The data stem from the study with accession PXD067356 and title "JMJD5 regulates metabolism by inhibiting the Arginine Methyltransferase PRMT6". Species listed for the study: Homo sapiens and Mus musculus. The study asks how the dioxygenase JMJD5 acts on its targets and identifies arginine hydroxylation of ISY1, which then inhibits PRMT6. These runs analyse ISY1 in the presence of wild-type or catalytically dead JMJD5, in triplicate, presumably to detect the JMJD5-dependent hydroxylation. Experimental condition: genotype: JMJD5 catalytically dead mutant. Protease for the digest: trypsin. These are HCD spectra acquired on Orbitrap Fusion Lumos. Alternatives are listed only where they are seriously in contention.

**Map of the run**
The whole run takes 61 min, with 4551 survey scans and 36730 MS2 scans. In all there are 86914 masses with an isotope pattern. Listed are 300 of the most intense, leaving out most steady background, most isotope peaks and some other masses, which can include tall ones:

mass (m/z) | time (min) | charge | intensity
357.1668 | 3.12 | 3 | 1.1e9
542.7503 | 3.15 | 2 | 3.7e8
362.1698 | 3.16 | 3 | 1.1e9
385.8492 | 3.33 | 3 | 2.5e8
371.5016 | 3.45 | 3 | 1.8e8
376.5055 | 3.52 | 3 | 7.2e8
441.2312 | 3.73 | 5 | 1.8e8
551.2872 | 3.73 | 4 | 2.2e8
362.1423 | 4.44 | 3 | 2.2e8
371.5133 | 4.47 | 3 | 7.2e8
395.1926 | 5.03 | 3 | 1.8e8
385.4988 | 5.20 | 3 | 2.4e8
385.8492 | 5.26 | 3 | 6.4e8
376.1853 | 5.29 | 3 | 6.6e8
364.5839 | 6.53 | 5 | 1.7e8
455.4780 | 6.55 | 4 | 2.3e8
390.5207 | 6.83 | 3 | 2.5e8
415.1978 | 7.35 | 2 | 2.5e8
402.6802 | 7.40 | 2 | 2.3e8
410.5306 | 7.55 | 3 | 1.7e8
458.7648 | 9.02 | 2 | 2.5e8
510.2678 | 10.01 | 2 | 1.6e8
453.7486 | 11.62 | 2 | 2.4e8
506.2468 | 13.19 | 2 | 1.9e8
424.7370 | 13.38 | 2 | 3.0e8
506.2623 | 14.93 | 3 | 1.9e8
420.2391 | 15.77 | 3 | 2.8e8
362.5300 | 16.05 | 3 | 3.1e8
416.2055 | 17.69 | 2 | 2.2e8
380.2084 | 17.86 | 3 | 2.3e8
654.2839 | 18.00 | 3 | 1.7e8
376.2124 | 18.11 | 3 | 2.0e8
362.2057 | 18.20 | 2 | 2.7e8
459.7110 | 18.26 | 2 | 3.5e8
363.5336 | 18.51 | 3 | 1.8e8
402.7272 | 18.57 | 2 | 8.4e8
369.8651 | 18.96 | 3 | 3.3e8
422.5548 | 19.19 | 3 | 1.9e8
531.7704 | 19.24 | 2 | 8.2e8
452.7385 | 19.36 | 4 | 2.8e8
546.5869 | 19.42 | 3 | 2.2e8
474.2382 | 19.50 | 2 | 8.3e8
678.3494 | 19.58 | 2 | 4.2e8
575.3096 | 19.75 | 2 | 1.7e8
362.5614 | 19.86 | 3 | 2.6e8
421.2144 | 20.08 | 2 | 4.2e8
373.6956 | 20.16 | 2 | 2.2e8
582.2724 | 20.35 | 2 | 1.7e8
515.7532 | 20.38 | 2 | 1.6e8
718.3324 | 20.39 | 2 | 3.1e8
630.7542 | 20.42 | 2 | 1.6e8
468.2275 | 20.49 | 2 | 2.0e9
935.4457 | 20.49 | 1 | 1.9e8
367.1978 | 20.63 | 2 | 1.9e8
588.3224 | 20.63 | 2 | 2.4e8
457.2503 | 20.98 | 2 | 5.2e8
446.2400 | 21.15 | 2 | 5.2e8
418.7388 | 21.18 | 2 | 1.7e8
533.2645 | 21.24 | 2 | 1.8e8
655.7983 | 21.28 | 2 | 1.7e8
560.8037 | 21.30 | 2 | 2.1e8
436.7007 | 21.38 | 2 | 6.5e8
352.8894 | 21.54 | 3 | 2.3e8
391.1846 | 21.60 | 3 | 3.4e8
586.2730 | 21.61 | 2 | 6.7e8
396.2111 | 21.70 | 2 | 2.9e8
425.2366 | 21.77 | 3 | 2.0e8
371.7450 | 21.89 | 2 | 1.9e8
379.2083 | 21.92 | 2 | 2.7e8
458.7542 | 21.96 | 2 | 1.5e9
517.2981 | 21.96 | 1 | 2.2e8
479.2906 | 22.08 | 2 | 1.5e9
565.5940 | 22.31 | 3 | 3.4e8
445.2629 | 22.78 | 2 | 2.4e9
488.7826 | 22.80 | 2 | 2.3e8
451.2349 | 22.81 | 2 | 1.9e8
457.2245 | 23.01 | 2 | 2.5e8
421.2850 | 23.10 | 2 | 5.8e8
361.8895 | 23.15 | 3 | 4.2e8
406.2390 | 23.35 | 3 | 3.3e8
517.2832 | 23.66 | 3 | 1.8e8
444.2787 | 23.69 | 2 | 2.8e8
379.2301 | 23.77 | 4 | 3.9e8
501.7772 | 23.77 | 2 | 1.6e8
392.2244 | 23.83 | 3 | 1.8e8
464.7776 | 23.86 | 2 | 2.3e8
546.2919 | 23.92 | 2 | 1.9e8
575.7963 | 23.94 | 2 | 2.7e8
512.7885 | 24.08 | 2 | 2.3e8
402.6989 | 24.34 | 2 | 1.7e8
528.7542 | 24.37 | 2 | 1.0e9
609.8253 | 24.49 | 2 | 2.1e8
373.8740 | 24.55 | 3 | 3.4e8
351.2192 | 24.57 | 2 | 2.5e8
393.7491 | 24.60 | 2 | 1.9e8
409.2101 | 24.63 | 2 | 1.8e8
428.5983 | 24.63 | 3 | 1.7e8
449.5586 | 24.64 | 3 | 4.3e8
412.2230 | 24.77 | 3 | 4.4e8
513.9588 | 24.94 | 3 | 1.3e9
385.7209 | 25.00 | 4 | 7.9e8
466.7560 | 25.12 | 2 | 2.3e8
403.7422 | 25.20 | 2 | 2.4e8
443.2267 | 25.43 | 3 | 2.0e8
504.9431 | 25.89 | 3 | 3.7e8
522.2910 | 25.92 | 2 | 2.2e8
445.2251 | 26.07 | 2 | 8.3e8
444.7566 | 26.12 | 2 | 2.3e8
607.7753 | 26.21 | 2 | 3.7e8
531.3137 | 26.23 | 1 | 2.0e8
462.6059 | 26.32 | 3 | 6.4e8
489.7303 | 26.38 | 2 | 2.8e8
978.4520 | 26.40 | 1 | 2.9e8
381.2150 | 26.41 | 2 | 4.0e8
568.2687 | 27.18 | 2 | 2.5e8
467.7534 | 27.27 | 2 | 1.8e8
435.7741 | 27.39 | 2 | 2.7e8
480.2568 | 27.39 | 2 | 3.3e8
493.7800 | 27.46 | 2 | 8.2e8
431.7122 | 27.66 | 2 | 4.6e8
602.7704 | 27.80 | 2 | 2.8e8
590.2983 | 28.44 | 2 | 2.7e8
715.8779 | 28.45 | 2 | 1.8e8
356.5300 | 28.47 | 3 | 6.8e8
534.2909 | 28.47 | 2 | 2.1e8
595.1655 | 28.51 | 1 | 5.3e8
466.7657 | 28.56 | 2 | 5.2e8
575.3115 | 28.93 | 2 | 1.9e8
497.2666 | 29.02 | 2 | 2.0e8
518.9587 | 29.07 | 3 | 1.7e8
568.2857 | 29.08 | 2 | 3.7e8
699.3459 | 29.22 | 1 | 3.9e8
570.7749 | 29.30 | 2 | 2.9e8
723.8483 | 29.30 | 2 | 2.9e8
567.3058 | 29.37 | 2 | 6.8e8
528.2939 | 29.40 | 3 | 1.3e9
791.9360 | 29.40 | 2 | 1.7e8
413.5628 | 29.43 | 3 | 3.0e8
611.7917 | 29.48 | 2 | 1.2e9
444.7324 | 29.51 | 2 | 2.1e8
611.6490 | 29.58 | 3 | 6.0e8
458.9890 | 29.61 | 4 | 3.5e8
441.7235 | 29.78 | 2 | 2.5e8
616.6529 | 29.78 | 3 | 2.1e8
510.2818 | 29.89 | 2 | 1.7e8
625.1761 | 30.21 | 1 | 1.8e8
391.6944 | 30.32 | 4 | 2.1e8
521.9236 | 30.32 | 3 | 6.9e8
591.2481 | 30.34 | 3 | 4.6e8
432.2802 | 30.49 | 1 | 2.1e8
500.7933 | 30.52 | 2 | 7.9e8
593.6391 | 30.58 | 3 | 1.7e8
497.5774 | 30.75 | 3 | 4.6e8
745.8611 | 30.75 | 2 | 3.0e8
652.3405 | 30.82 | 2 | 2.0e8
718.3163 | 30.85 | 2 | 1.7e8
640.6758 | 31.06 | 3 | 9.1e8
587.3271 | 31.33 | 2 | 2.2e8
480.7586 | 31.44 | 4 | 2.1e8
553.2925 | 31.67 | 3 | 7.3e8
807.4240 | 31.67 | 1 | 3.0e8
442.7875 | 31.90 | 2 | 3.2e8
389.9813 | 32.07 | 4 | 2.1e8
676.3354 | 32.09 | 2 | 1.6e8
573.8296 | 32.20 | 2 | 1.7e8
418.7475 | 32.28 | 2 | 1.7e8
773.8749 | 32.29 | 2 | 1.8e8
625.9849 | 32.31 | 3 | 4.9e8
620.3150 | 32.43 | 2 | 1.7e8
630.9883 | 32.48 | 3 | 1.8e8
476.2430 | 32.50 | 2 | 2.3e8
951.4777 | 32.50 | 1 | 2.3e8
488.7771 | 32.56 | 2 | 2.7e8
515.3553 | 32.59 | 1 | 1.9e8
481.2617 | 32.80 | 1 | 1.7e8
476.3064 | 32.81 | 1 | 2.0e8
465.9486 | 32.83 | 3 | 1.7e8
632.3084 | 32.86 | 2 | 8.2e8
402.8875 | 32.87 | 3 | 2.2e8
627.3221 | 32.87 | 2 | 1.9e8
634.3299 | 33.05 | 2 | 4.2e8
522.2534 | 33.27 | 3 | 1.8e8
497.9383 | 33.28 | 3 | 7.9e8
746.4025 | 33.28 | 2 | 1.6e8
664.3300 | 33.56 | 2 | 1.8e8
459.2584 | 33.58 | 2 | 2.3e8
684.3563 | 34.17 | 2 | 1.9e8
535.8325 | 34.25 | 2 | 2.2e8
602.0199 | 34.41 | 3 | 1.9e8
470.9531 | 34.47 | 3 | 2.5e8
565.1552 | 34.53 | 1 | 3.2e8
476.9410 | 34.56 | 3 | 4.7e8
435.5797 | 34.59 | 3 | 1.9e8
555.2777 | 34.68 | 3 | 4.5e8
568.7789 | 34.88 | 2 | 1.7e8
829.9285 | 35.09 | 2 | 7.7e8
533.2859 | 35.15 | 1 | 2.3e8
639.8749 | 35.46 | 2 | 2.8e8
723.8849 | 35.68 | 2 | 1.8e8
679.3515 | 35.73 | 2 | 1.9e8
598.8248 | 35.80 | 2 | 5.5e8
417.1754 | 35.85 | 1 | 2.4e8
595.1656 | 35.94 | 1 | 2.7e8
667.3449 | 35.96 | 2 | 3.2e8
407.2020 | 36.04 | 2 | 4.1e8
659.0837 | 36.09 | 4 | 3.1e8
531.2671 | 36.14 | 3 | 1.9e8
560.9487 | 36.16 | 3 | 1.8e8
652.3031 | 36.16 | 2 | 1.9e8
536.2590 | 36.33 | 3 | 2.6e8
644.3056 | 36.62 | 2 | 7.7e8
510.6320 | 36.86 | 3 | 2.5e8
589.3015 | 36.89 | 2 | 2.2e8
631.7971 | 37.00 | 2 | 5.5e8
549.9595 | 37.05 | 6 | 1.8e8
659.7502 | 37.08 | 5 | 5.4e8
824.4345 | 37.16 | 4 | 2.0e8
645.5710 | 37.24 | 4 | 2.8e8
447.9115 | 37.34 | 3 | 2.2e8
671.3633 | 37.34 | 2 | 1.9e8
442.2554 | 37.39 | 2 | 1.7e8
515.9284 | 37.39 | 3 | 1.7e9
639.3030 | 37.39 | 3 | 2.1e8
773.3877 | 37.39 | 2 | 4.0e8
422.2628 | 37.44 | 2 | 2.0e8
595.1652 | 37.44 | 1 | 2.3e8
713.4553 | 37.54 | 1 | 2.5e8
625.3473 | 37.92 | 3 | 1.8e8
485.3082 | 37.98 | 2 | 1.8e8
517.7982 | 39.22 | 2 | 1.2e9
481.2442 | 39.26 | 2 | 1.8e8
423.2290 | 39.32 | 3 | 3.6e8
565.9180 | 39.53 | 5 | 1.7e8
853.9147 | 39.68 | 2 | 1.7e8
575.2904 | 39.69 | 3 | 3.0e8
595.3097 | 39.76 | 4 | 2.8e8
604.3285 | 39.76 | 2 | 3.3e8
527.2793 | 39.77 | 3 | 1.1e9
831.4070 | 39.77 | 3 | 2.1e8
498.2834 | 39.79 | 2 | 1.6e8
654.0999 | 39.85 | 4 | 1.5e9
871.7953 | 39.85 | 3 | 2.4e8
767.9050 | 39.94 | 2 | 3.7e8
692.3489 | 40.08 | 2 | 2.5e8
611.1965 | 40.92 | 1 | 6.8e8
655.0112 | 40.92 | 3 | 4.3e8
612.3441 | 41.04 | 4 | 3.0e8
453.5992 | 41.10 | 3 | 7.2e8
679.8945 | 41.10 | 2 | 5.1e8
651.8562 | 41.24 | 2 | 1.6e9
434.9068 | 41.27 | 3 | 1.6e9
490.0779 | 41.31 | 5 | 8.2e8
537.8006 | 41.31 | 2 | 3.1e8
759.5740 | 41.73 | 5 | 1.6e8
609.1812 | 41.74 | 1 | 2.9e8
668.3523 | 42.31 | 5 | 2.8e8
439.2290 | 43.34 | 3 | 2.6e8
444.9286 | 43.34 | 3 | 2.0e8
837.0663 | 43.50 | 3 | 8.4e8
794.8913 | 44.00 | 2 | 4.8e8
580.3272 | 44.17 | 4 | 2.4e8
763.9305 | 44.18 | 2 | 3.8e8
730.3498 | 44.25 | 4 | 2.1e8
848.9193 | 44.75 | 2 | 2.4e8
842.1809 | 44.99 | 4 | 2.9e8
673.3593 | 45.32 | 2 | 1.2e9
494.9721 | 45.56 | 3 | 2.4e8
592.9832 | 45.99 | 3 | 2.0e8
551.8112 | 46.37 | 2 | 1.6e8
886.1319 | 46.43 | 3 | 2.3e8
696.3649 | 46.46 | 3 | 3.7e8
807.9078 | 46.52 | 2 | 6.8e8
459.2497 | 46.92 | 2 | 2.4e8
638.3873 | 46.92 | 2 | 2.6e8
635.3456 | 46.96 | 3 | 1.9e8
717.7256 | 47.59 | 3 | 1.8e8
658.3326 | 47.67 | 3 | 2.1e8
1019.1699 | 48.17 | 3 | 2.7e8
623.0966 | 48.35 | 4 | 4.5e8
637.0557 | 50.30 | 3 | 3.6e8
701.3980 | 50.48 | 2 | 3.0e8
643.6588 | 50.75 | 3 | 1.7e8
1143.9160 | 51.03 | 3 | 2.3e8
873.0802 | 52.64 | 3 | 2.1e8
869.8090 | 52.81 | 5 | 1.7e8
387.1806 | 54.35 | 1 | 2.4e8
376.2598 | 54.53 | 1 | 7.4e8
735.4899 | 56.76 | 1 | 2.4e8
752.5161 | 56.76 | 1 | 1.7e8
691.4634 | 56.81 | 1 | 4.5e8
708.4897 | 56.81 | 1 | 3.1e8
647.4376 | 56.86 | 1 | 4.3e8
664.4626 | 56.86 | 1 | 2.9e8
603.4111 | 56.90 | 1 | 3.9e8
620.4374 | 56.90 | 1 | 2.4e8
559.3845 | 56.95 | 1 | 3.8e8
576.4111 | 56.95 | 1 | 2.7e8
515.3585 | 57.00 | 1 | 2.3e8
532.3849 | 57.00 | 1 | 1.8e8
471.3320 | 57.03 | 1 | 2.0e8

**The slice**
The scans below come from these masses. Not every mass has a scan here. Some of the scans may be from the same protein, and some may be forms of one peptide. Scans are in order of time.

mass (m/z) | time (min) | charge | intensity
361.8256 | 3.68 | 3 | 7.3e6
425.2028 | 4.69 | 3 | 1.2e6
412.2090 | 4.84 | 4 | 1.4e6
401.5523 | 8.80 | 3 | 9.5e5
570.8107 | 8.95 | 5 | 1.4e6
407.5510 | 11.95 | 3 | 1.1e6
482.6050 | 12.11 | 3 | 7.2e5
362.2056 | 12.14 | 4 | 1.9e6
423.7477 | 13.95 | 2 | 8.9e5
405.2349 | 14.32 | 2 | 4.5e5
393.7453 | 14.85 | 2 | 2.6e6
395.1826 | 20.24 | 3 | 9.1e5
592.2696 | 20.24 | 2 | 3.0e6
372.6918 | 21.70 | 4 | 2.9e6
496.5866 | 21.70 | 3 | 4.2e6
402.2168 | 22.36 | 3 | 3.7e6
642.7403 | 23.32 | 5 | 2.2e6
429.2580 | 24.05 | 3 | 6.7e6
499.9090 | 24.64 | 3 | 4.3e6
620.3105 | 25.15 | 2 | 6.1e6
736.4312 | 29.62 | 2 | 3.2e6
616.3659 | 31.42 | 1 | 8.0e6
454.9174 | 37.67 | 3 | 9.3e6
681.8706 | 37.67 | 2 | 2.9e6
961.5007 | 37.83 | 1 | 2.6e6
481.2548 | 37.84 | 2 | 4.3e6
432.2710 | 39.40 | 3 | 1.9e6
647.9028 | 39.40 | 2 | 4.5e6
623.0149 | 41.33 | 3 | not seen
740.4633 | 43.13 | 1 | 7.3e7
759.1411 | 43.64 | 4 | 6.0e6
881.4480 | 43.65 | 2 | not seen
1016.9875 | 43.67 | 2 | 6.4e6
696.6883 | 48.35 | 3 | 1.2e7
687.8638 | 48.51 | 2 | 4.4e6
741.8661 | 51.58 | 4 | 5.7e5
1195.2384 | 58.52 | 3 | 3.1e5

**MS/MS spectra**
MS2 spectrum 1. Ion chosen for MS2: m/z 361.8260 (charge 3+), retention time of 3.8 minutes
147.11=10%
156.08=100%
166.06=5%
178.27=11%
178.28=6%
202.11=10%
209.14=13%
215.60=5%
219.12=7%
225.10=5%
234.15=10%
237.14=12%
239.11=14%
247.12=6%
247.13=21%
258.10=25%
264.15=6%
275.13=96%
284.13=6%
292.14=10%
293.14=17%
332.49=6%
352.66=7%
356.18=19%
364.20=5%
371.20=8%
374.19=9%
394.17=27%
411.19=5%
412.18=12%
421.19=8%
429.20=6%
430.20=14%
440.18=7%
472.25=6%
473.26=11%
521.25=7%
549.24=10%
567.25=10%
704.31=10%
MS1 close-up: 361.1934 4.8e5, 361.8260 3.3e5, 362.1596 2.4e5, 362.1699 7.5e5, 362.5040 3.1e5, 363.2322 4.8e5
Best hit: none found

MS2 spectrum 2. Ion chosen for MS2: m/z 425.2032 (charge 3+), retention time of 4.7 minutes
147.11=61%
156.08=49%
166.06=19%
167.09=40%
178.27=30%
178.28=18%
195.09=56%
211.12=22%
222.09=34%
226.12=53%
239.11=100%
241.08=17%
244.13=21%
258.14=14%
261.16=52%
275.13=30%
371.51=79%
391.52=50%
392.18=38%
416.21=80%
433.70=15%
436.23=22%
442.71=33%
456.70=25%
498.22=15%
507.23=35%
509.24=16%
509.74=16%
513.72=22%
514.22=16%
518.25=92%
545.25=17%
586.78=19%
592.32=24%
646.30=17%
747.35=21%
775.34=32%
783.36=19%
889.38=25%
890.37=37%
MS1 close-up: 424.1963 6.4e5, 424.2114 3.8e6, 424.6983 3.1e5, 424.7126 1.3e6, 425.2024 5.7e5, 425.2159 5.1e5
Best hit: THERMQTENK
Certainty: 99%
From: SAGA-associated factor 29 (SGF29, Q96ES7)
Ion assignments:
- 147.11: y1
- 211.12: a2
- 239.11: b2
- 244.13: y2-NH3
- 261.16: y2
- 391.52: y9^3+
- 392.18: b6^2+
- 416.21: internal-RMQ
- 433.70: b7-H2O^2+
- 442.71: b7^2+
- 498.22: b8-H2O^2+
- 507.23: b8^2+
- 509.24: y8-H2O^2+
- 509.74: y8-NH3^2+
- 518.25: y8^2+
- 545.25: internal-ERMQ
- 586.78: y9^2+
- 783.36: b6

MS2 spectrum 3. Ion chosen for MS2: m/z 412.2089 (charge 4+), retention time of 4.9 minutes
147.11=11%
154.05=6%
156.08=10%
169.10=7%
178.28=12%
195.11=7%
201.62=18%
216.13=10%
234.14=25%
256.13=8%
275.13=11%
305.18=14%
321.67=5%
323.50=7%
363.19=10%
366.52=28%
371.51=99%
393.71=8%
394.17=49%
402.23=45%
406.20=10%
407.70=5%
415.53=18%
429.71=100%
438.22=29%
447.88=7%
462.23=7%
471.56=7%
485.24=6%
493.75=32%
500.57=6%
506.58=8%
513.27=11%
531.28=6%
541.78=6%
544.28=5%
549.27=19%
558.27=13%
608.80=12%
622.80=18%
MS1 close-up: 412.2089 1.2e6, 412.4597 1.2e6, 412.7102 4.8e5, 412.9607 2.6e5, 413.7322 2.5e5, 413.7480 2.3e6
Best hit: RAREETDKEEPASK
Certainty: 99%
From: Lupus La protein (SSB, P05455)
Ion assignments:
- 147.11: y1
- 169.10: internal-PA
- 201.62: y4^2+
- 216.13: y2-H2O
- 234.14: y2
- 256.13: internal-PAS
- 305.18: y3
- 321.67: b5^2+
- 363.19: b6-H2O^2+
- 402.23: y4
- 407.70: parent-H2O^4+
- 415.53: b10^3+
- 429.71: b7^2+
- 447.88: b11^3+
- 471.56: b12^3+
- 485.24: b8-NH3^2+
- 493.75: b8^2+
- 500.57: b13^3+
- 513.27: y5-H2O
- 531.28: y5
- 549.27: b9-H2O^2+
- 558.27: b9^2+
- 622.80: b10^2+

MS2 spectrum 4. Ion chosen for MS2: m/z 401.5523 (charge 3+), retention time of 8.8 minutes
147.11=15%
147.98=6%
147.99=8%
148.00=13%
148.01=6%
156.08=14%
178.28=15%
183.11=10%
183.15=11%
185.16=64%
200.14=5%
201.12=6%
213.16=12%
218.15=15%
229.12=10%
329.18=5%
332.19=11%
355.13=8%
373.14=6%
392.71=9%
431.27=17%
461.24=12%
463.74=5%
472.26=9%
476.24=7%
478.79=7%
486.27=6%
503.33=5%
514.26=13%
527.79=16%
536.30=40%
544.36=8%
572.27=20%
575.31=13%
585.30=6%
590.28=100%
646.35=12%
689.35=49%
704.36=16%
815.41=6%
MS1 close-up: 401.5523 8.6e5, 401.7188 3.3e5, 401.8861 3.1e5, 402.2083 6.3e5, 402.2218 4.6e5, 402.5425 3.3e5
Best hit: MDRQQLQRK
Certainty: 99%
From: Centrosomal P4.1-associated protein (CPAP, Q9HC77)
Ion assignments:
- 147.11: y1
- 431.27: y3
- 478.79: y7^2+
- 527.79: y8-NH3^2+
- 536.30: y8^2+
- 544.36: y4

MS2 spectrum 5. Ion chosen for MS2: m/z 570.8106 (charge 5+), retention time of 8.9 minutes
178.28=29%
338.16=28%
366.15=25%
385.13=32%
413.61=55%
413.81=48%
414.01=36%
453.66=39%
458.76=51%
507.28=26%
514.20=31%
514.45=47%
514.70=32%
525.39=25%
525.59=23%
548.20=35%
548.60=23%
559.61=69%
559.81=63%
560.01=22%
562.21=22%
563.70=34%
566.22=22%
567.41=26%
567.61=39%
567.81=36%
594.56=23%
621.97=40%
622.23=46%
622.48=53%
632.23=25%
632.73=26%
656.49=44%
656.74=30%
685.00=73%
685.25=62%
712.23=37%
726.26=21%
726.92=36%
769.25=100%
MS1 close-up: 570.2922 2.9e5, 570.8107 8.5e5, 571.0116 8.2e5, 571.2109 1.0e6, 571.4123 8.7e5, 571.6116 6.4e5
Best hit: unassigned

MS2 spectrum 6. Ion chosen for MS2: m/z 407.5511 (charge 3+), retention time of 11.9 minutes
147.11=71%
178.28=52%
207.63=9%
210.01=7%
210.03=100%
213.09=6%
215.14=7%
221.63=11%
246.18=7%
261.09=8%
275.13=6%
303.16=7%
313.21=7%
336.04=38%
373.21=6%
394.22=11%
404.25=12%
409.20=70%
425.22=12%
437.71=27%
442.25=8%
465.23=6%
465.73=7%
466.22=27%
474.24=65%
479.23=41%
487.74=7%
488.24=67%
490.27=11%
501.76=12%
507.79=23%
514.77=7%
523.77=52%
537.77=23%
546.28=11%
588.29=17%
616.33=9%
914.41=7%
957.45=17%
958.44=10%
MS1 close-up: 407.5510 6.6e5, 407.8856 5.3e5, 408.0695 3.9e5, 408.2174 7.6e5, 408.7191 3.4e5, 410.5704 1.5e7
Best hit: RREYPDGTVK
Certainty: 99%
From: Centrosomal P4.1-associated protein (CPAP, Q9HC77)
Ion assignments:
- 147.11: y1
- 213.09: internal-PD
- 221.63: b3^2+
- 246.18: y2
- 303.16: b4^2+
- 313.21: b2
- 404.25: y4
- 409.20: b6^2+
- 425.22: b3-NH3
- 437.71: b7^2+
- 442.25: b3
- 479.23: b8-H2O^2+
- 488.24: b8^2+
- 537.77: b9^2+
- 588.29: b4-NH3
- 616.33: y6
- 957.45: b8-H2O
- 958.44: b8-NH3

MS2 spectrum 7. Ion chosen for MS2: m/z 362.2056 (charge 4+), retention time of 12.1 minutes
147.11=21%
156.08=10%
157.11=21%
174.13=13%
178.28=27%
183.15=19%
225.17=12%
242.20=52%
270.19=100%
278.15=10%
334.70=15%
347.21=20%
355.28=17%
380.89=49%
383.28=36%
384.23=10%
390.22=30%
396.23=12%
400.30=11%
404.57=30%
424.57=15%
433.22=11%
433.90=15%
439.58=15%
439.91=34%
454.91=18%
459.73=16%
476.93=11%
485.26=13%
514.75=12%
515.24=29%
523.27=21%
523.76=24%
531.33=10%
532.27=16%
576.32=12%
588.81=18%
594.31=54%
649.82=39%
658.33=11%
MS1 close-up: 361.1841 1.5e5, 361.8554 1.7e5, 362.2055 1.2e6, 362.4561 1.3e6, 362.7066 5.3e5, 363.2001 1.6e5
Best hit: RIIQSREREMK
Certainty: 98%
From: Structural maintenance of chromosomes protein 1A (SMC1A, Q14683)
Ion assignments:
- 147.11: y1
- 242.20: a2
- 270.19: b2
- 278.15: y2
- 347.21: b8^3+
- 355.28: a3
- 383.28: b3
- 390.22: b9^3+
- 433.90: b10^3+
- 459.73: y7-NH3^2+
- 523.27: y8-H2O^2+
- 523.76: y8-NH3^2+
- 532.27: y8^2+
- 576.32: b9-NH3^2+
- 588.81: y9^2+

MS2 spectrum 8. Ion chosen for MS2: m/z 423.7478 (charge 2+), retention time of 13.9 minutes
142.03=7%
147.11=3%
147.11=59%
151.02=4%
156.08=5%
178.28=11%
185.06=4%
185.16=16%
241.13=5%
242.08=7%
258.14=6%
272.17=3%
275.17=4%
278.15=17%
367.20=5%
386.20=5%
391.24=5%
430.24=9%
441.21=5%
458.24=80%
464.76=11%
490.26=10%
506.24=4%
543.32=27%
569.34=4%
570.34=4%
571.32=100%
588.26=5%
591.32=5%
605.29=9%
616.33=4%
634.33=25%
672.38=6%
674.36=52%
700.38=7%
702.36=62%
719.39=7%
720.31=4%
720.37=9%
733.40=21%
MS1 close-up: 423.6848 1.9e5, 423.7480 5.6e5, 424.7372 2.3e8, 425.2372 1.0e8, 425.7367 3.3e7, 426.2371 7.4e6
Best hit: LVERAMK
Certainty: 95%
From: Mediator of RNA polymerase II transcription subunit 14 (MED14, O60244)
Ion assignments:
- 147.11: y1
- 185.16: a2
- 278.15: y2
- 367.20: y6^2+
- 569.34: b5
- 616.33: y5-H2O
- 634.33: y5
- 672.38: a6
- 700.38: b6
- 733.40: y6
Probably mixed in: TRAELMK, charge 2, m/z 424.74; its peaks: y3 391.24, b4 458.24, b5 571.32, y5 591.32, b6 702.36

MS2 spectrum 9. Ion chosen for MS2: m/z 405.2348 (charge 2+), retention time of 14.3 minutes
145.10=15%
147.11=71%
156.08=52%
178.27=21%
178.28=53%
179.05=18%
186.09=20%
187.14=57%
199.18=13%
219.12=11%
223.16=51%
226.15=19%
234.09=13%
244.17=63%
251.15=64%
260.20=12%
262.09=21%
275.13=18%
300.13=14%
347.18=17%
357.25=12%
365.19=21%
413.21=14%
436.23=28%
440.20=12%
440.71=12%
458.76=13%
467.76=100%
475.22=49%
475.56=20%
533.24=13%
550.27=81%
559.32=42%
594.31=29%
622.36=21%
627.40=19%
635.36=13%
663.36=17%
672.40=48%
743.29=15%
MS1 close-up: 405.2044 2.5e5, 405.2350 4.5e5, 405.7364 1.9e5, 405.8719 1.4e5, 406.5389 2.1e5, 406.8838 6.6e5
Best hit: HIQGNLK
Certainty: 65%
Lower-ranked matches: HQIGNLK [10%]; another sequence or form [25%]
Ion assignments for the leading candidate:
- 147.11: y1
- 223.16: a2
- 251.15: b2
- 260.20: y2
- 300.13: internal-QGN
- 413.21: internal-IQGN
- 436.23: b4
- 533.24: b5-NH3
- 550.27: b5
- 559.32: y5
- 635.36: a6
- 663.36: b6
- 672.40: y6

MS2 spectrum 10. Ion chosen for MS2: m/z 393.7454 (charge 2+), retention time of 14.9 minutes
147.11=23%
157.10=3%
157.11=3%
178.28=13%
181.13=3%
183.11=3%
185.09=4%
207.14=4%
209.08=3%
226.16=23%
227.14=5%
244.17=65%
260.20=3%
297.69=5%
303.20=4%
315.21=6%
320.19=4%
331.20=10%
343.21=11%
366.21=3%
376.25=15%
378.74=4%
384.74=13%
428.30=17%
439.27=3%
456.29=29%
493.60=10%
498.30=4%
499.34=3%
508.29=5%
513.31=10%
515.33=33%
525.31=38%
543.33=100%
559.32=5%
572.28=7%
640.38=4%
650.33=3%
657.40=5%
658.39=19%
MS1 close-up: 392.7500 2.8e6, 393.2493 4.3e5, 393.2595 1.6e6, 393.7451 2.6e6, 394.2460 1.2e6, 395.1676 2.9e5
Best hit: RSVLSPK
Certainty: 99%
From: Protein FAM98A (FAM98A, Q8NCA5)
Ion assignments:
- 147.11: y1
- 157.10: internal-SP-CO
- 185.09: internal-SP
- 226.16: y2-H2O
- 227.14: y2-NH3
- 244.17: y2
- 315.21: a3
- 331.20: y3
- 343.21: b3
- 384.74: parent-H2O^2+
- 428.30: a4
- 439.27: b4-NH3
- 456.29: b4
- 515.33: a5
- 525.31: b5-H2O
- 543.33: b5
- 640.38: b6

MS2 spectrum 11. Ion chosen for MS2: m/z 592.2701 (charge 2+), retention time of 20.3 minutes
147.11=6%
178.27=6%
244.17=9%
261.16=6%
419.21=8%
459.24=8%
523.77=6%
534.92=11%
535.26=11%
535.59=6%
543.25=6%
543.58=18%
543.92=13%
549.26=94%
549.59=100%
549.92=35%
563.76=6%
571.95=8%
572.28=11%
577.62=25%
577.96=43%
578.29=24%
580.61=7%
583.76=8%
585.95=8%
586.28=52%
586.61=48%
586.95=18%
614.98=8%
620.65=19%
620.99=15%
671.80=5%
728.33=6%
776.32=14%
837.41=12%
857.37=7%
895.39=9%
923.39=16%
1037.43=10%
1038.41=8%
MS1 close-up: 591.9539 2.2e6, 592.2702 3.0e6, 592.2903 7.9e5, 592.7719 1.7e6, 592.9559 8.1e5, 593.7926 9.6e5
Best hit: RAGEMC(cam)AFNK
Certainty: 90%
From: Mediator of RNA polymerase II transcription subunit 14 (MED14, O60244)
Ion assignments:
- 147.11: y1
- 261.16: y2
- 583.76: parent-NH3^2+
- 776.32: b7
- 895.39: a8
- 923.39: b8
- 1037.43: b9

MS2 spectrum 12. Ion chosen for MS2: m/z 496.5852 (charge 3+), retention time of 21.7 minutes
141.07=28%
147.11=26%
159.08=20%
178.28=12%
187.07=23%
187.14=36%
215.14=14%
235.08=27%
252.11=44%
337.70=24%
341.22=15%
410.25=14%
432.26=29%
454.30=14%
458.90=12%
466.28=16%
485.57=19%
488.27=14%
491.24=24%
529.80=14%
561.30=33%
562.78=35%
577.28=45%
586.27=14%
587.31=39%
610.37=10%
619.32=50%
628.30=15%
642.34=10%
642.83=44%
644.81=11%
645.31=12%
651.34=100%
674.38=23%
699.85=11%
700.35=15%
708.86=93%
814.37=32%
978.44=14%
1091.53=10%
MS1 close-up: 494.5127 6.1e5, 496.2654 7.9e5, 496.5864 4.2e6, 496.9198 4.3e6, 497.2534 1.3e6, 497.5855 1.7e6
Best hit: ADQDRLDLEERK
Certainty: 99%
From: Structural maintenance of chromosomes protein 1A (SMC1A, Q14683)
Ion assignments:
- 147.11: y1
- 159.08: a2
- 187.07: b2
- 337.70: y5^2+
- 432.26: y3
- 529.80: y8^2+
- 561.30: y4
- 587.31: y9^2+
- 642.34: y10-H2O^2+
- 642.83: y10-NH3^2+
- 651.34: y10^2+
- 674.38: y5
- 699.85: y11-H2O^2+
- 700.35: y11-NH3^2+
- 708.86: y11^2+
- 814.37: b7

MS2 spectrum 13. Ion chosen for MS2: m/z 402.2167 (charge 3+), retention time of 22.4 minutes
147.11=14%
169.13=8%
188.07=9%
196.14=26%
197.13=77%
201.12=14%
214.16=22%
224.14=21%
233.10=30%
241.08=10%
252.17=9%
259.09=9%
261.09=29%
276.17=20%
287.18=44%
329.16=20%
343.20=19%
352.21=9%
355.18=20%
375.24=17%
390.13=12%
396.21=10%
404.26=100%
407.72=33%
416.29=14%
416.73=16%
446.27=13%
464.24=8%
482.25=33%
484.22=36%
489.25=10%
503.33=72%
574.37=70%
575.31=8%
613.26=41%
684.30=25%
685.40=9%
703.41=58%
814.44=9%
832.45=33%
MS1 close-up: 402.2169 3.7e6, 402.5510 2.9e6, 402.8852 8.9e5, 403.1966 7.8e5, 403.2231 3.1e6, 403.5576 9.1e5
Best hit: QIMEEAVTRK
Certainty: 99%
From: Small G protein signaling modulator 2 (SGSM2, O43147) (or a close relative)
Ion assignments:
- 147.11: y1
- 201.12: internal-VT
- 214.16: a2
- 224.14: b2-H2O
- 233.10: internal-ME-CO
- 241.08: internal-EE-H2O
- 252.17: y4^2+
- 259.09: internal-EE
- 261.09: internal-ME
- 343.20: y6-H2O^2+
- 352.21: y6^2+
- 355.18: b3-H2O
- 390.13: internal-MEE
- 396.21: parent-H2O^3+
- 404.26: y3
- 407.72: y7-H2O^2+
- 416.73: y7^2+
- 482.25: y8^2+
- 484.22: b4-H2O
- 503.33: y4
- 574.37: y5
- 613.26: b5-H2O
- 684.30: b6-H2O
- 685.40: y6-H2O
- 703.41: y6
- 814.44: y7-H2O
- 832.45: y7

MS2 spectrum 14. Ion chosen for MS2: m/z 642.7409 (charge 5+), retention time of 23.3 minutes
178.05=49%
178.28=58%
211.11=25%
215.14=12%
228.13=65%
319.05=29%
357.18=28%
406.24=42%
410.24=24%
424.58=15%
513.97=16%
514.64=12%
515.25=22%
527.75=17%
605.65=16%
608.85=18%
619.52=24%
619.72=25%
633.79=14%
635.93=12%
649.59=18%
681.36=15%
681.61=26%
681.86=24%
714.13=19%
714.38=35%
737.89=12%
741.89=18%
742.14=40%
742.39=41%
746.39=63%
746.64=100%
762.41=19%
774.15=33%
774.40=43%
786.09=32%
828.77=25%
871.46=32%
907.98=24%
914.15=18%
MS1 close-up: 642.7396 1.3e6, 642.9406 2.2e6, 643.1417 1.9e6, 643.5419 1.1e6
Best hit: VQELQQQAEGRKPSGVSQEALRRQGSASGK
Certainty: 90%
From: Small G protein signaling modulator 2 (SGSM2, O43147)
Ion assignments:
- 211.11: b2-NH3
- 228.13: b2
- 357.18: b3
- 605.65: y18^3+
- 737.89: y14^2+
- 762.41: y22^3+
- 786.09: y23^3+
- 828.77: y24^3+
- 871.46: y25^3+
- 907.98: y18^2+
- 914.15: y26^3+

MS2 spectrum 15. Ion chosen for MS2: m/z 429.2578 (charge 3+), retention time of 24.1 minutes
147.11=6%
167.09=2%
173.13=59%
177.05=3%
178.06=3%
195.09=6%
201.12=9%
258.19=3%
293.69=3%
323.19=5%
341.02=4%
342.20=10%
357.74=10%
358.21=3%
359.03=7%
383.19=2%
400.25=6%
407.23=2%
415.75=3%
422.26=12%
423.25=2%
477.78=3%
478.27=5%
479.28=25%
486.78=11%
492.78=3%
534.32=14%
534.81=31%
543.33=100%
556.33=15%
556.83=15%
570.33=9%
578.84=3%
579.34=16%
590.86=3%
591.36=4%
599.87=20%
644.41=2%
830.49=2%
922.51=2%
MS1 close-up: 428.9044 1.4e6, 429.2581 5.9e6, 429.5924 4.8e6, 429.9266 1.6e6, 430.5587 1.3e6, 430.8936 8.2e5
Best hit: SLLEERRIAAK
Certainty: 99%
From: SAGA-associated factor 29 (SGF29, Q96ES7)
Ion assignments:
- 147.11: y1
- 173.13: a2
- 201.12: b2
- 357.74: y6^2+
- 400.25: y10^3+
- 422.26: y7^2+
- 423.25: parent-H2O^3+
- 477.78: y8-H2O^2+
- 478.27: y8-NH3^2+
- 486.78: y8^2+
- 534.32: y9-H2O^2+
- 534.81: b9^2+
- 543.33: y9^2+
- 570.33: b10^2+
- 590.86: y10-H2O^2+
- 591.36: y10-NH3^2+
- 599.87: y10^2+

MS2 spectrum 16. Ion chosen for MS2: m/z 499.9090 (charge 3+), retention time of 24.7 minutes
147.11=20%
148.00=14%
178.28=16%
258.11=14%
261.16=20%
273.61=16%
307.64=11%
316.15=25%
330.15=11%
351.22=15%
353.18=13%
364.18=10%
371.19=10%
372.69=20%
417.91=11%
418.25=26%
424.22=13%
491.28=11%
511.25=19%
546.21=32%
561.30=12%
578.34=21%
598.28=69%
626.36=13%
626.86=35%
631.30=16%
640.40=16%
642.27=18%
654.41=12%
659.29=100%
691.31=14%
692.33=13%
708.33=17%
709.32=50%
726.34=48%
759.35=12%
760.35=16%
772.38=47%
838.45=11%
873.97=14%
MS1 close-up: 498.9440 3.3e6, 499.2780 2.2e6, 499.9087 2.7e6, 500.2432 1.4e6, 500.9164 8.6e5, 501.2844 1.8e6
Best hit: NC(cam)RDLLQSSYNK
Certainty: 99%
From: Small ribosomal subunit protein mS29 (DAP3, P51398)
Ion assignments:
- 147.11: y1
- 261.16: y2
- 273.61: b4^2+
- 330.15: b5^2+
- 424.22: y3
- 511.25: y4
- 546.21: b4
- 598.28: y5
- 631.30: a5
- 642.27: b5-NH3
- 659.29: b5
- 692.33: y11^2+
- 708.33: y6-H2O
- 709.32: y6-NH3
- 726.34: y6
- 772.38: b6

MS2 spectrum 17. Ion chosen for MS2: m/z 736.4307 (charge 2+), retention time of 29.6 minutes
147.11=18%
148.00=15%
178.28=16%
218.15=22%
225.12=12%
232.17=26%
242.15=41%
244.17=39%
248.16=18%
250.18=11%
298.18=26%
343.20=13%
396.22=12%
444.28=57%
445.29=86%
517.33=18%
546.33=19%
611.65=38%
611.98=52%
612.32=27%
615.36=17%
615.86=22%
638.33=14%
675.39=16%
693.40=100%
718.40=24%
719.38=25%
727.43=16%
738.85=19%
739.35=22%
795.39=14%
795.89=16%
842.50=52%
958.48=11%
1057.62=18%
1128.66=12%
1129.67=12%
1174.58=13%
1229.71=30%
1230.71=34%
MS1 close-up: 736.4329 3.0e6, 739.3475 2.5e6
Best hit: LQTASKPIDLSVAK selected as M+1
Certainty: 99%
From: Probable ubiquitin carboxyl-terminal hydrolase MINDY-4 (MINDY4, Q4G0A6)
Ion assignments:
- 147.11: y1
- 218.15: y2
- 225.12: b2-NH3
- 242.15: b2
- 343.20: b3
- 396.22: b4-H2O
- 517.33: y5
- 615.36: y12^2+
- 615.86: y12^2+ isotope
- 842.50: y8
- 1057.62: y10
- 1128.66: y11
- 1129.67: y11 isotope
- 1229.71: y12
- 1230.71: y12 isotope

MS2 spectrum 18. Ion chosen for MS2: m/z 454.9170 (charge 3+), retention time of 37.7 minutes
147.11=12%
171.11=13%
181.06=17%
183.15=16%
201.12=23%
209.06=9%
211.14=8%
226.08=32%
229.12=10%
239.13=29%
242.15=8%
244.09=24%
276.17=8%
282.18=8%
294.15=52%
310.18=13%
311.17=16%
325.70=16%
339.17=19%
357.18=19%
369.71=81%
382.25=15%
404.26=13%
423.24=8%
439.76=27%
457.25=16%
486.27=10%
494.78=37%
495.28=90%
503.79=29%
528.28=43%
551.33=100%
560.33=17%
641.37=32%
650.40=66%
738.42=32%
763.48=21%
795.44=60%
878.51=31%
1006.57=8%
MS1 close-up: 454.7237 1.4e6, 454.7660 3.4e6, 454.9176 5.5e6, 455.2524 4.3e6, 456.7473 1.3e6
Best hit: ENIQDLVFRTK
Certainty: 99%
From: Mediator of RNA polymerase II transcription subunit 14 (MED14, O60244)
Ion assignments:
- 147.11: y1
- 201.12: internal-DL-CO
- 226.08: b2-H2O
- 229.12: internal-DL
- 242.15: internal-IQ
- 244.09: b2
- 276.17: y4^2+
- 325.70: y5^2+
- 339.17: b3-H2O
- 357.18: b3
- 382.25: y6^2+
- 404.26: y3
- 439.76: y7^2+
- 494.78: y8-H2O^2+
- 495.28: y8-NH3^2+
- 503.79: y8^2+
- 551.33: y4
- 560.33: y9^2+
- 650.40: y5
- 763.48: y6
- 878.51: y7
- 1006.57: y8
Probably mixed in: LGPLAFYK, charge 2, m/z 454.77; its peaks: b2 171.11, y2 310.18, y3 457.25, y4 528.28, y5 641.37, y6 738.42, y7 795.44

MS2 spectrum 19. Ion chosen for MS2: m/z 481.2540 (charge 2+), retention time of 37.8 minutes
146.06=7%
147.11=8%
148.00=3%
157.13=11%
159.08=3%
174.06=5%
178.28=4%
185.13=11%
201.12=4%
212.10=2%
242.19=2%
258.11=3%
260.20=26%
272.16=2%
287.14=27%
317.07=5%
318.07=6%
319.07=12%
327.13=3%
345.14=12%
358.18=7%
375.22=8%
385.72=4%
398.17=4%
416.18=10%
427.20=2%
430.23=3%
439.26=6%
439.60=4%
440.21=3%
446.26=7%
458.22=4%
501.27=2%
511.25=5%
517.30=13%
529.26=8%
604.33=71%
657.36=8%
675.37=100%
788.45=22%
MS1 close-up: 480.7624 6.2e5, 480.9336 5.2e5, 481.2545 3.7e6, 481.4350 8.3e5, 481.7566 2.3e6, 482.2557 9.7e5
Best hit: (ac)-MIASAADIK
Certainty: 99%
From: Isoform 2 of Homeobox protein SIX4 (Six4, Q61321-2, Mus musculus) (or a close relative)
Ion assignments:
- 146.06: a1
- 147.11: y1
- 157.13: internal-IA-CO
- 159.08: internal-AS
- 174.06: b1
- 185.13: internal-IA
- 242.19: y2-H2O
- 258.11: internal-AAD
- 260.20: y2
- 272.16: internal-IAS
- 287.14: b2
- 345.14: internal-SAAD
- 358.18: b3
- 375.22: y3
- 385.72: y8-H2O^2+
- 427.20: b4-H2O
- 446.26: y4
- 517.30: y5
- 604.33: y6
- 657.36: y7-H2O
- 675.37: y7
- 788.45: y8

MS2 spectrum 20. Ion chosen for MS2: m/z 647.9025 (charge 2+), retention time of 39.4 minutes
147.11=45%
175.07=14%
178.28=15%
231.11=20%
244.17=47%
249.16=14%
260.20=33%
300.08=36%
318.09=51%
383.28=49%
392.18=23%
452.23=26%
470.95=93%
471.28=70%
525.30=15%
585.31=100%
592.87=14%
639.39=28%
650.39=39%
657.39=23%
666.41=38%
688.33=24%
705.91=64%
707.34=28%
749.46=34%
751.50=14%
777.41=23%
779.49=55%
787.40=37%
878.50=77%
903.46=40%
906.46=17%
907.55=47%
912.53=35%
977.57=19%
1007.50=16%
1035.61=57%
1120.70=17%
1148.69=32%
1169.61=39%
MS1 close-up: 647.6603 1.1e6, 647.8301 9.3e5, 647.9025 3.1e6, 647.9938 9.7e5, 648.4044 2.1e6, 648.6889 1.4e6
Best hit: RIIPWIQQLK
Certainty: 99%
From: Mediator of RNA polymerase II transcription subunit 14 (MED14, O60244)
Ion assignments:
- 147.11: y1
- 260.20: y2
- 383.28: b3
- 639.39: parent-NH3^2+
- 666.41: b5
- 751.50: a6
- 779.49: b6
- 907.55: b7
- 912.53: y7
- 1035.61: b8
- 1120.70: a9
- 1148.69: b9

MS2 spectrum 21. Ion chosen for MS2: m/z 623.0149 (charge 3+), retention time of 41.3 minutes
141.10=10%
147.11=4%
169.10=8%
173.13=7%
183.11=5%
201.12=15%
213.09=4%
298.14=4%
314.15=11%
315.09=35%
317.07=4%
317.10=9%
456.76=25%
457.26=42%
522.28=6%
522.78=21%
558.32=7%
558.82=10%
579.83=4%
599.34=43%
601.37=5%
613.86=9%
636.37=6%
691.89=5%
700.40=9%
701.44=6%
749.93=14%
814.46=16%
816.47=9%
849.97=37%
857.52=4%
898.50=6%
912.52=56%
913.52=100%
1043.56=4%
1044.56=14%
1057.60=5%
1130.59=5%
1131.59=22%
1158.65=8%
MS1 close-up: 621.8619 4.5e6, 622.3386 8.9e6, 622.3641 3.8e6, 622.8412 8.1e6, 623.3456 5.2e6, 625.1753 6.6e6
Best hit: APAEVQITAEQLLREAK
Certainty: 99%
From: Crooked neck-like protein 1 (CRNKL1, Q9BZJ0)
Ion assignments:
- 141.10: a2
- 147.11: y1
- 169.10: b2
- 201.12: y2-NH3
- 298.14: internal-PAE
- 579.83: y10^2+
- 599.34: y16^3+
- 636.37: y11^2+
- 691.89: y12-NH3^2+
- 700.40: y12^2+
- 749.93: y13^2+
- 814.46: y14^2+
- 849.97: y15^2+
- 857.52: y7
- 898.50: y16^2+
- 1057.60: y9
- 1158.65: y10
Probably mixed in: ISMPDVNLNLK, charge 2, m/z 622.34; its peaks: y5 601.37, y8 912.52, y9 1043.56, y10 1130.59

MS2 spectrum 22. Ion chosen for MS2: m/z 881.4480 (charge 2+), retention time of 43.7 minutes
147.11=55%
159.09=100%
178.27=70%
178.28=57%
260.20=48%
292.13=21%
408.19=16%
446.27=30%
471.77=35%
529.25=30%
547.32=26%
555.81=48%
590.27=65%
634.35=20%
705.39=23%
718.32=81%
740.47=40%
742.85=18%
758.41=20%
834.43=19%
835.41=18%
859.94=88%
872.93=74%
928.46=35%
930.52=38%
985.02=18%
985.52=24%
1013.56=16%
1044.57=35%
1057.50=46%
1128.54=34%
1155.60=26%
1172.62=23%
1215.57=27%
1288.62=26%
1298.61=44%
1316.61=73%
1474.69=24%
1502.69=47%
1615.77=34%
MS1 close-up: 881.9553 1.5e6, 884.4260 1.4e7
Best hit: (carb)-QRFDQPLEASTWLK
Certainty: 85%
Lower-ranked matches: another sequence or form [15%]
From: Small ribosomal subunit protein mS29 (DAP3, P51398)
Ion assignments:
- 147.11: y1
- 159.09: imm(W)
- 260.20: y2
- 446.27: y3
- 529.25: b8^2+
- 547.32: y4
- 590.27: b4
- 634.35: y5
- 705.39: y6
- 718.32: b5
- 742.85: b12-H2O^2+
- 834.43: y7
- 872.93: parent-NH3^2+
- 928.46: b7
- 1044.57: y9
- 1057.50: b8
- 1128.54: b9
- 1155.60: y10-NH3
- 1172.62: y10
- 1215.57: b10
- 1288.62: a11
- 1298.61: b11-H2O
- 1316.61: b11
- 1474.69: a12
- 1502.69: b12
- 1615.77: b13

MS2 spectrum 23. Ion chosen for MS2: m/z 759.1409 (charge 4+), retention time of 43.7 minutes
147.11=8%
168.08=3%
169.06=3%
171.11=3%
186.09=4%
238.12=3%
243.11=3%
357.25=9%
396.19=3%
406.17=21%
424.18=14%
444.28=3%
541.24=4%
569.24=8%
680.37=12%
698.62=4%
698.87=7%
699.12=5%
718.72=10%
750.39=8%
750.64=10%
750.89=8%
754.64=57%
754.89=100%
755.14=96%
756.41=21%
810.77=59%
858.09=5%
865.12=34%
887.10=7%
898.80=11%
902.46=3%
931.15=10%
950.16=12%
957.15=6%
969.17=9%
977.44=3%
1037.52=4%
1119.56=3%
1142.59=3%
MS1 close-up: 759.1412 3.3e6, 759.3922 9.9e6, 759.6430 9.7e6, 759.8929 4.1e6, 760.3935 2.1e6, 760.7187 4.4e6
Best hit: QGGPTYYIDTNALRVPRENMEAISPLK
Certainty: 90%
From: Actin-like protein 6A (ACTL6A, O96019)
Ion assignments:
- 147.11: y1
- 168.08: b2-H2O
- 169.06: b2-NH3
- 186.09: b2
- 243.11: b3
- 357.25: y3
- 424.18: b5-NH3
- 444.28: y4
- 680.37: y18^3+
- 698.62: y24^4+
- 698.87: y24^4+ isotope
- 699.12: y24^4+ 2nd isotope
- 718.72: y19^3+
- 754.64: parent-H2O^4+
- 754.89: parent-NH3^4+
- 755.14: parent-NH3^4+ isotope
- 756.41: y20^3+
- 810.77: y21^3+
- 865.12: y22^3+
- 898.80: y23^3+
- 931.15: y24^3+
- 950.16: y25^3+
- 969.17: y26^3+
- 977.44: b9-H2O

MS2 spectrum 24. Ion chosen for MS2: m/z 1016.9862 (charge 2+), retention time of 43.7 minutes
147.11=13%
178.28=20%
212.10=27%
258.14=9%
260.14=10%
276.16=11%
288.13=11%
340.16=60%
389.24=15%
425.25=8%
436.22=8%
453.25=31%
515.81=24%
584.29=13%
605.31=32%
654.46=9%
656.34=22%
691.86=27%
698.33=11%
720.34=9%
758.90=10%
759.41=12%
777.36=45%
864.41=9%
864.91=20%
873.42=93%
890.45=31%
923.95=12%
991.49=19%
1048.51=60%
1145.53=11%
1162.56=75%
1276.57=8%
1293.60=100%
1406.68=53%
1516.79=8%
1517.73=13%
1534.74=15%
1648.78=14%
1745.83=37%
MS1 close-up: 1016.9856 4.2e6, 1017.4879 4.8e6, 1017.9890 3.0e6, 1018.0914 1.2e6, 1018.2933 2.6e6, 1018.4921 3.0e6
Best hit: WTPNQLMNGTLGDSELEK
Certainty: 99%
From: Small G protein signaling modulator 2 (SGSM2, O43147)
Ion assignments:
- 147.11: y1
- 212.10: internal-PN
- 258.14: y2-H2O
- 260.14: a2
- 276.16: y2
- 288.13: b2
- 340.16: internal-PNQ
- 389.24: y3
- 453.25: internal-PNQL
- 584.29: internal-PNQLM
- 605.31: y5
- 698.33: internal-PNQLMN
- 720.34: y6
- 777.36: y7
- 864.41: y16-H2O^2+
- 864.91: y16-NH3^2+
- 873.42: y16^2+
- 890.45: y8
- 923.95: y17^2+
- 991.49: y9
- 1048.51: y10
- 1145.53: y11-NH3
- 1162.56: y11
- 1276.57: y12-NH3
- 1293.60: y12
- 1406.68: y13
- 1534.74: y14
- 1648.78: y15
- 1745.83: y16

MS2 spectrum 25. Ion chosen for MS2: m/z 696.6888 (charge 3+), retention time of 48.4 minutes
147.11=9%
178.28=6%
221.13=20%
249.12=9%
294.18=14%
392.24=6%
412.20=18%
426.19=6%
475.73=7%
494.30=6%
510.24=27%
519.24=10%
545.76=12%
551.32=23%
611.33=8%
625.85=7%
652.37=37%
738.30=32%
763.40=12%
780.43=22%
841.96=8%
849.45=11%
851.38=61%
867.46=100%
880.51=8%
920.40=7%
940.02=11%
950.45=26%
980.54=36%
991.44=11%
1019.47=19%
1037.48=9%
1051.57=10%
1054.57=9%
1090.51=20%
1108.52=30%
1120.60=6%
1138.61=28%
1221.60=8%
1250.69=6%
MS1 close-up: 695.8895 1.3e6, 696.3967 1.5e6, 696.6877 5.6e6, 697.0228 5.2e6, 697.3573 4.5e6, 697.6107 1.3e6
Best hit: NDWHGGAIVSALSQTGSLFK
Certainty: 99%
From: Small ribosomal subunit protein mS29 (DAP3, P51398)
Ion assignments:
- 147.11: y1
- 294.18: y2
- 426.19: b8^2+
- 475.73: b9^2+
- 494.30: y4
- 510.24: b10-H2O^2+
- 519.24: b10^2+
- 545.76: b11-H2O^2+
- 551.32: y5
- 652.37: y6
- 738.30: b7
- 763.40: y7-NH3
- 780.43: y7
- 849.45: y8-H2O
- 851.38: b8
- 867.46: y8
- 950.45: b9
- 980.54: y9
- 1019.47: b10-H2O
- 1037.48: b10
- 1051.57: y10
- 1090.51: b11-H2O
- 1108.52: b11
- 1120.60: y11-H2O
- 1138.61: y11
- 1221.60: b12

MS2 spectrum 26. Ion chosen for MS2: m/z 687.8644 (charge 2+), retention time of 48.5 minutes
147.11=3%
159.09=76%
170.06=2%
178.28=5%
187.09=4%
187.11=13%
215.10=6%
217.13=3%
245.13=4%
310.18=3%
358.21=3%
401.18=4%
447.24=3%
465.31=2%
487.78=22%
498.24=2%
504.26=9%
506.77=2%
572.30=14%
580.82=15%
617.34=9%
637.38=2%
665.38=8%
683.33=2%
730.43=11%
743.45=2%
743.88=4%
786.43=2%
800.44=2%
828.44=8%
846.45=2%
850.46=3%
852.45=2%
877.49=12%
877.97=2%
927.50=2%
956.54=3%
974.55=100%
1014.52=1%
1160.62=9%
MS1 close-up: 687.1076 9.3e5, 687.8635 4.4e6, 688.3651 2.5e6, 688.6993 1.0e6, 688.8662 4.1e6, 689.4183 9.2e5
Best hit: DVWPFLLGHYK
Certainty: 99%
From: Small G protein signaling modulator 2 (SGSM2, O43147)
Ion assignments:
- 147.11: y1
- 159.09: imm(W)
- 187.11: a2
- 215.10: b2
- 217.13: internal-PF-CO
- 245.13: internal-PF
- 310.18: y2
- 358.21: internal-PFL
- 401.18: b3
- 447.24: y3
- 487.78: y8^2+
- 498.24: b4
- 504.26: y4
- 572.30: y9-NH3^2+
- 580.82: y9^2+
- 617.34: y5
- 665.38: internal-PFLLGH
- 730.43: y6
- 877.49: y7
- 974.55: y8
- 1160.62: y9

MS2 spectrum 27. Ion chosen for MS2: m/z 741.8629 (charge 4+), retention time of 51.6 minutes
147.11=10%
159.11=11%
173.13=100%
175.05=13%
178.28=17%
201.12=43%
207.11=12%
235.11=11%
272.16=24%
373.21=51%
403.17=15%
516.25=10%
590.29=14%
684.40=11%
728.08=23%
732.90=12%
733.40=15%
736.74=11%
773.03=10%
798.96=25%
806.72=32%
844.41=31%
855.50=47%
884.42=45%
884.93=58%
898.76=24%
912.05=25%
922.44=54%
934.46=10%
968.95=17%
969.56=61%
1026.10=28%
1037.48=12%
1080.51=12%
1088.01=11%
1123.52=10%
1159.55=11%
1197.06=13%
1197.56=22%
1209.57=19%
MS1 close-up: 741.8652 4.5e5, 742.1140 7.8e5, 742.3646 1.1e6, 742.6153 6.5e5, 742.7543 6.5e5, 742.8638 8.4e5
Best hit: SVYWDYALVVPFSQVVC(cam)IHC(cam)HQQK selected as M+1
Certainty: 50%
Lower-ranked matches: another sequence or form [50%]
From: Small G protein signaling modulator 2 (SGSM2, O43147), if the peptide is right
Ion assignments:
- 147.11: y1
- 159.11: a2
- 884.42: y14^2+
- 884.93: y14^2+ isotope
- 1209.57: y9

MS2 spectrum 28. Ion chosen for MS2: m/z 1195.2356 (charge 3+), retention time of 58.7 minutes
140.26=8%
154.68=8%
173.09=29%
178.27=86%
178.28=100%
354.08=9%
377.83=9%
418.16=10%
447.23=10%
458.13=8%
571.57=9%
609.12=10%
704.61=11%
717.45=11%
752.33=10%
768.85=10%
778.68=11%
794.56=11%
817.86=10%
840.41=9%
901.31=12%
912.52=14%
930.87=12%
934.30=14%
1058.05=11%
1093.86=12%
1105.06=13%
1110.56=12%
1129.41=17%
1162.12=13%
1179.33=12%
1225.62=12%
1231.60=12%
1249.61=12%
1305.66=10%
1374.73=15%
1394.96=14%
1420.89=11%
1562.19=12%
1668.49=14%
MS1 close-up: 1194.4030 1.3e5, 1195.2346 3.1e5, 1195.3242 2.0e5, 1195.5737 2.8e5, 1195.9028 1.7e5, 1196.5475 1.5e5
Best hit: unknown

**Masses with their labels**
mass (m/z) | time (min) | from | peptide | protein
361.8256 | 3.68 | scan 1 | unassigned | -
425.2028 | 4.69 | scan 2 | THERMQTENK | SGF29
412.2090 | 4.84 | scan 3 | RAREETDKEEPASK | SSB
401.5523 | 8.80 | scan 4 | MDRQQLQRK | CPAP
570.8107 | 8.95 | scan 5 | unassigned | -
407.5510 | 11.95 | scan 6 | RREYPDGTVK | CPAP
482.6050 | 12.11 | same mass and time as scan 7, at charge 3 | RIIQSREREMK | SMC1A
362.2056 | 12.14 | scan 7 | RIIQSREREMK | SMC1A
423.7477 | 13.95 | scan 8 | LVERAMK | MED14
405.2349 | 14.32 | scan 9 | HIQGNLK (uncertain) | -
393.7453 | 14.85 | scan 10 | RSVLSPK | FAM98A
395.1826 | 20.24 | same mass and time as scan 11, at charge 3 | RAGEMC(cam)AFNK | MED14
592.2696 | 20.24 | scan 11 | RAGEMC(cam)AFNK | MED14
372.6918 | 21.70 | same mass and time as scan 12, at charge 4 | ADQDRLDLEERK | SMC1A
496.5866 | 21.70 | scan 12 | ADQDRLDLEERK | SMC1A
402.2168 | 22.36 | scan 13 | QIMEEAVTRK | SGSM2 (or a close relative)
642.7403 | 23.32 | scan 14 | VQELQQQAEGRKPSGVSQEALRRQGSASGK | SGSM2
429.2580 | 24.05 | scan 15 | SLLEERRIAAK | SGF29
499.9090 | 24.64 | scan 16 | NC(cam)RDLLQSSYNK | DAP3
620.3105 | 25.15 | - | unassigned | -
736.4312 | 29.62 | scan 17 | LQTASKPIDLSVAK selected as M+1 | MINDY4
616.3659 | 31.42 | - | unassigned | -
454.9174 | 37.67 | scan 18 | ENIQDLVFRTK | MED14
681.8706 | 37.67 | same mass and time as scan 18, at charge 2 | ENIQDLVFRTK | MED14
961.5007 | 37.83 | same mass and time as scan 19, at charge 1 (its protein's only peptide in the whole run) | (ac)-MIASAADIK | Six4 (or a close relative) (rests on one peptide)
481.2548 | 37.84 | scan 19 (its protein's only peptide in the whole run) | (ac)-MIASAADIK | Six4 (or a close relative) (rests on one peptide)
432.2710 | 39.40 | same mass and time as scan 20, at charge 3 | RIIPWIQQLK | MED14
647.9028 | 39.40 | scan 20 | RIIPWIQQLK | MED14
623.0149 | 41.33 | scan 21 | APAEVQITAEQLLREAK | CRNKL1
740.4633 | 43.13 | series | probably a PEG-type polymer or detergent, one of a series with steps of C2H4O | -
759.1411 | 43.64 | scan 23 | QGGPTYYIDTNALRVPRENMEAISPLK | ACTL6A
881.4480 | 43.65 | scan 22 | (carb)-QRFDQPLEASTWLK | DAP3
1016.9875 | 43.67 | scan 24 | WTPNQLMNGTLGDSELEK | SGSM2
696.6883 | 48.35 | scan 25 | NDWHGGAIVSALSQTGSLFK | DAP3
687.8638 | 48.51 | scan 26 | DVWPFLLGHYK | SGSM2
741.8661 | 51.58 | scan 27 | SVYWDYALVVPFSQVVC(cam)IHC(cam)HQQK selected as M+1 (uncertain) | SGSM2, if the peptide is right
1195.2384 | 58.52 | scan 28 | unassigned | -

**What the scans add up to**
- Scans 2 and 15: 2 peptides of SAGA-associated factor 29 (SGF29, Q96ES7). These scans cover residues 41-50 and 89-99 of its 293 residues.
- Scans 4 and 6: 2 peptides of Centrosomal P4.1-associated protein (CPAP, Q9HC77). These scans cover residues 415-423 and 1297-1306 of its 1338 residues.
- Scans 7 and 12: 2 peptides of Structural maintenance of chromosomes protein 1A (SMC1A, Q14683). These scans cover residues 402-413 and 753-763 of its 1233 residues.
- Scans 8, 11, 18 and 20: 4 peptides of Mediator of RNA polymerase II transcription subunit 14 (MED14, O60244). These scans cover residues 385-391, 488-497, 593-603 and 630-639 of its 1454 residues.
- Scans 13, 14, 24 and 26: 4 peptides of Small G protein signaling modulator 2 (SGSM2, O43147). These scans cover residues 22-31, 89-118, 293-310 and 574-584 of its 1006 residues. 1 of the peptides could also come from a close relative. Scan 27 may belong here too.
- Scans 16, 22 and 25: 3 peptides of Small ribosomal subunit protein mS29 (DAP3, P51398). These scans cover residues 164-189 and 299-318 of its 398 residues.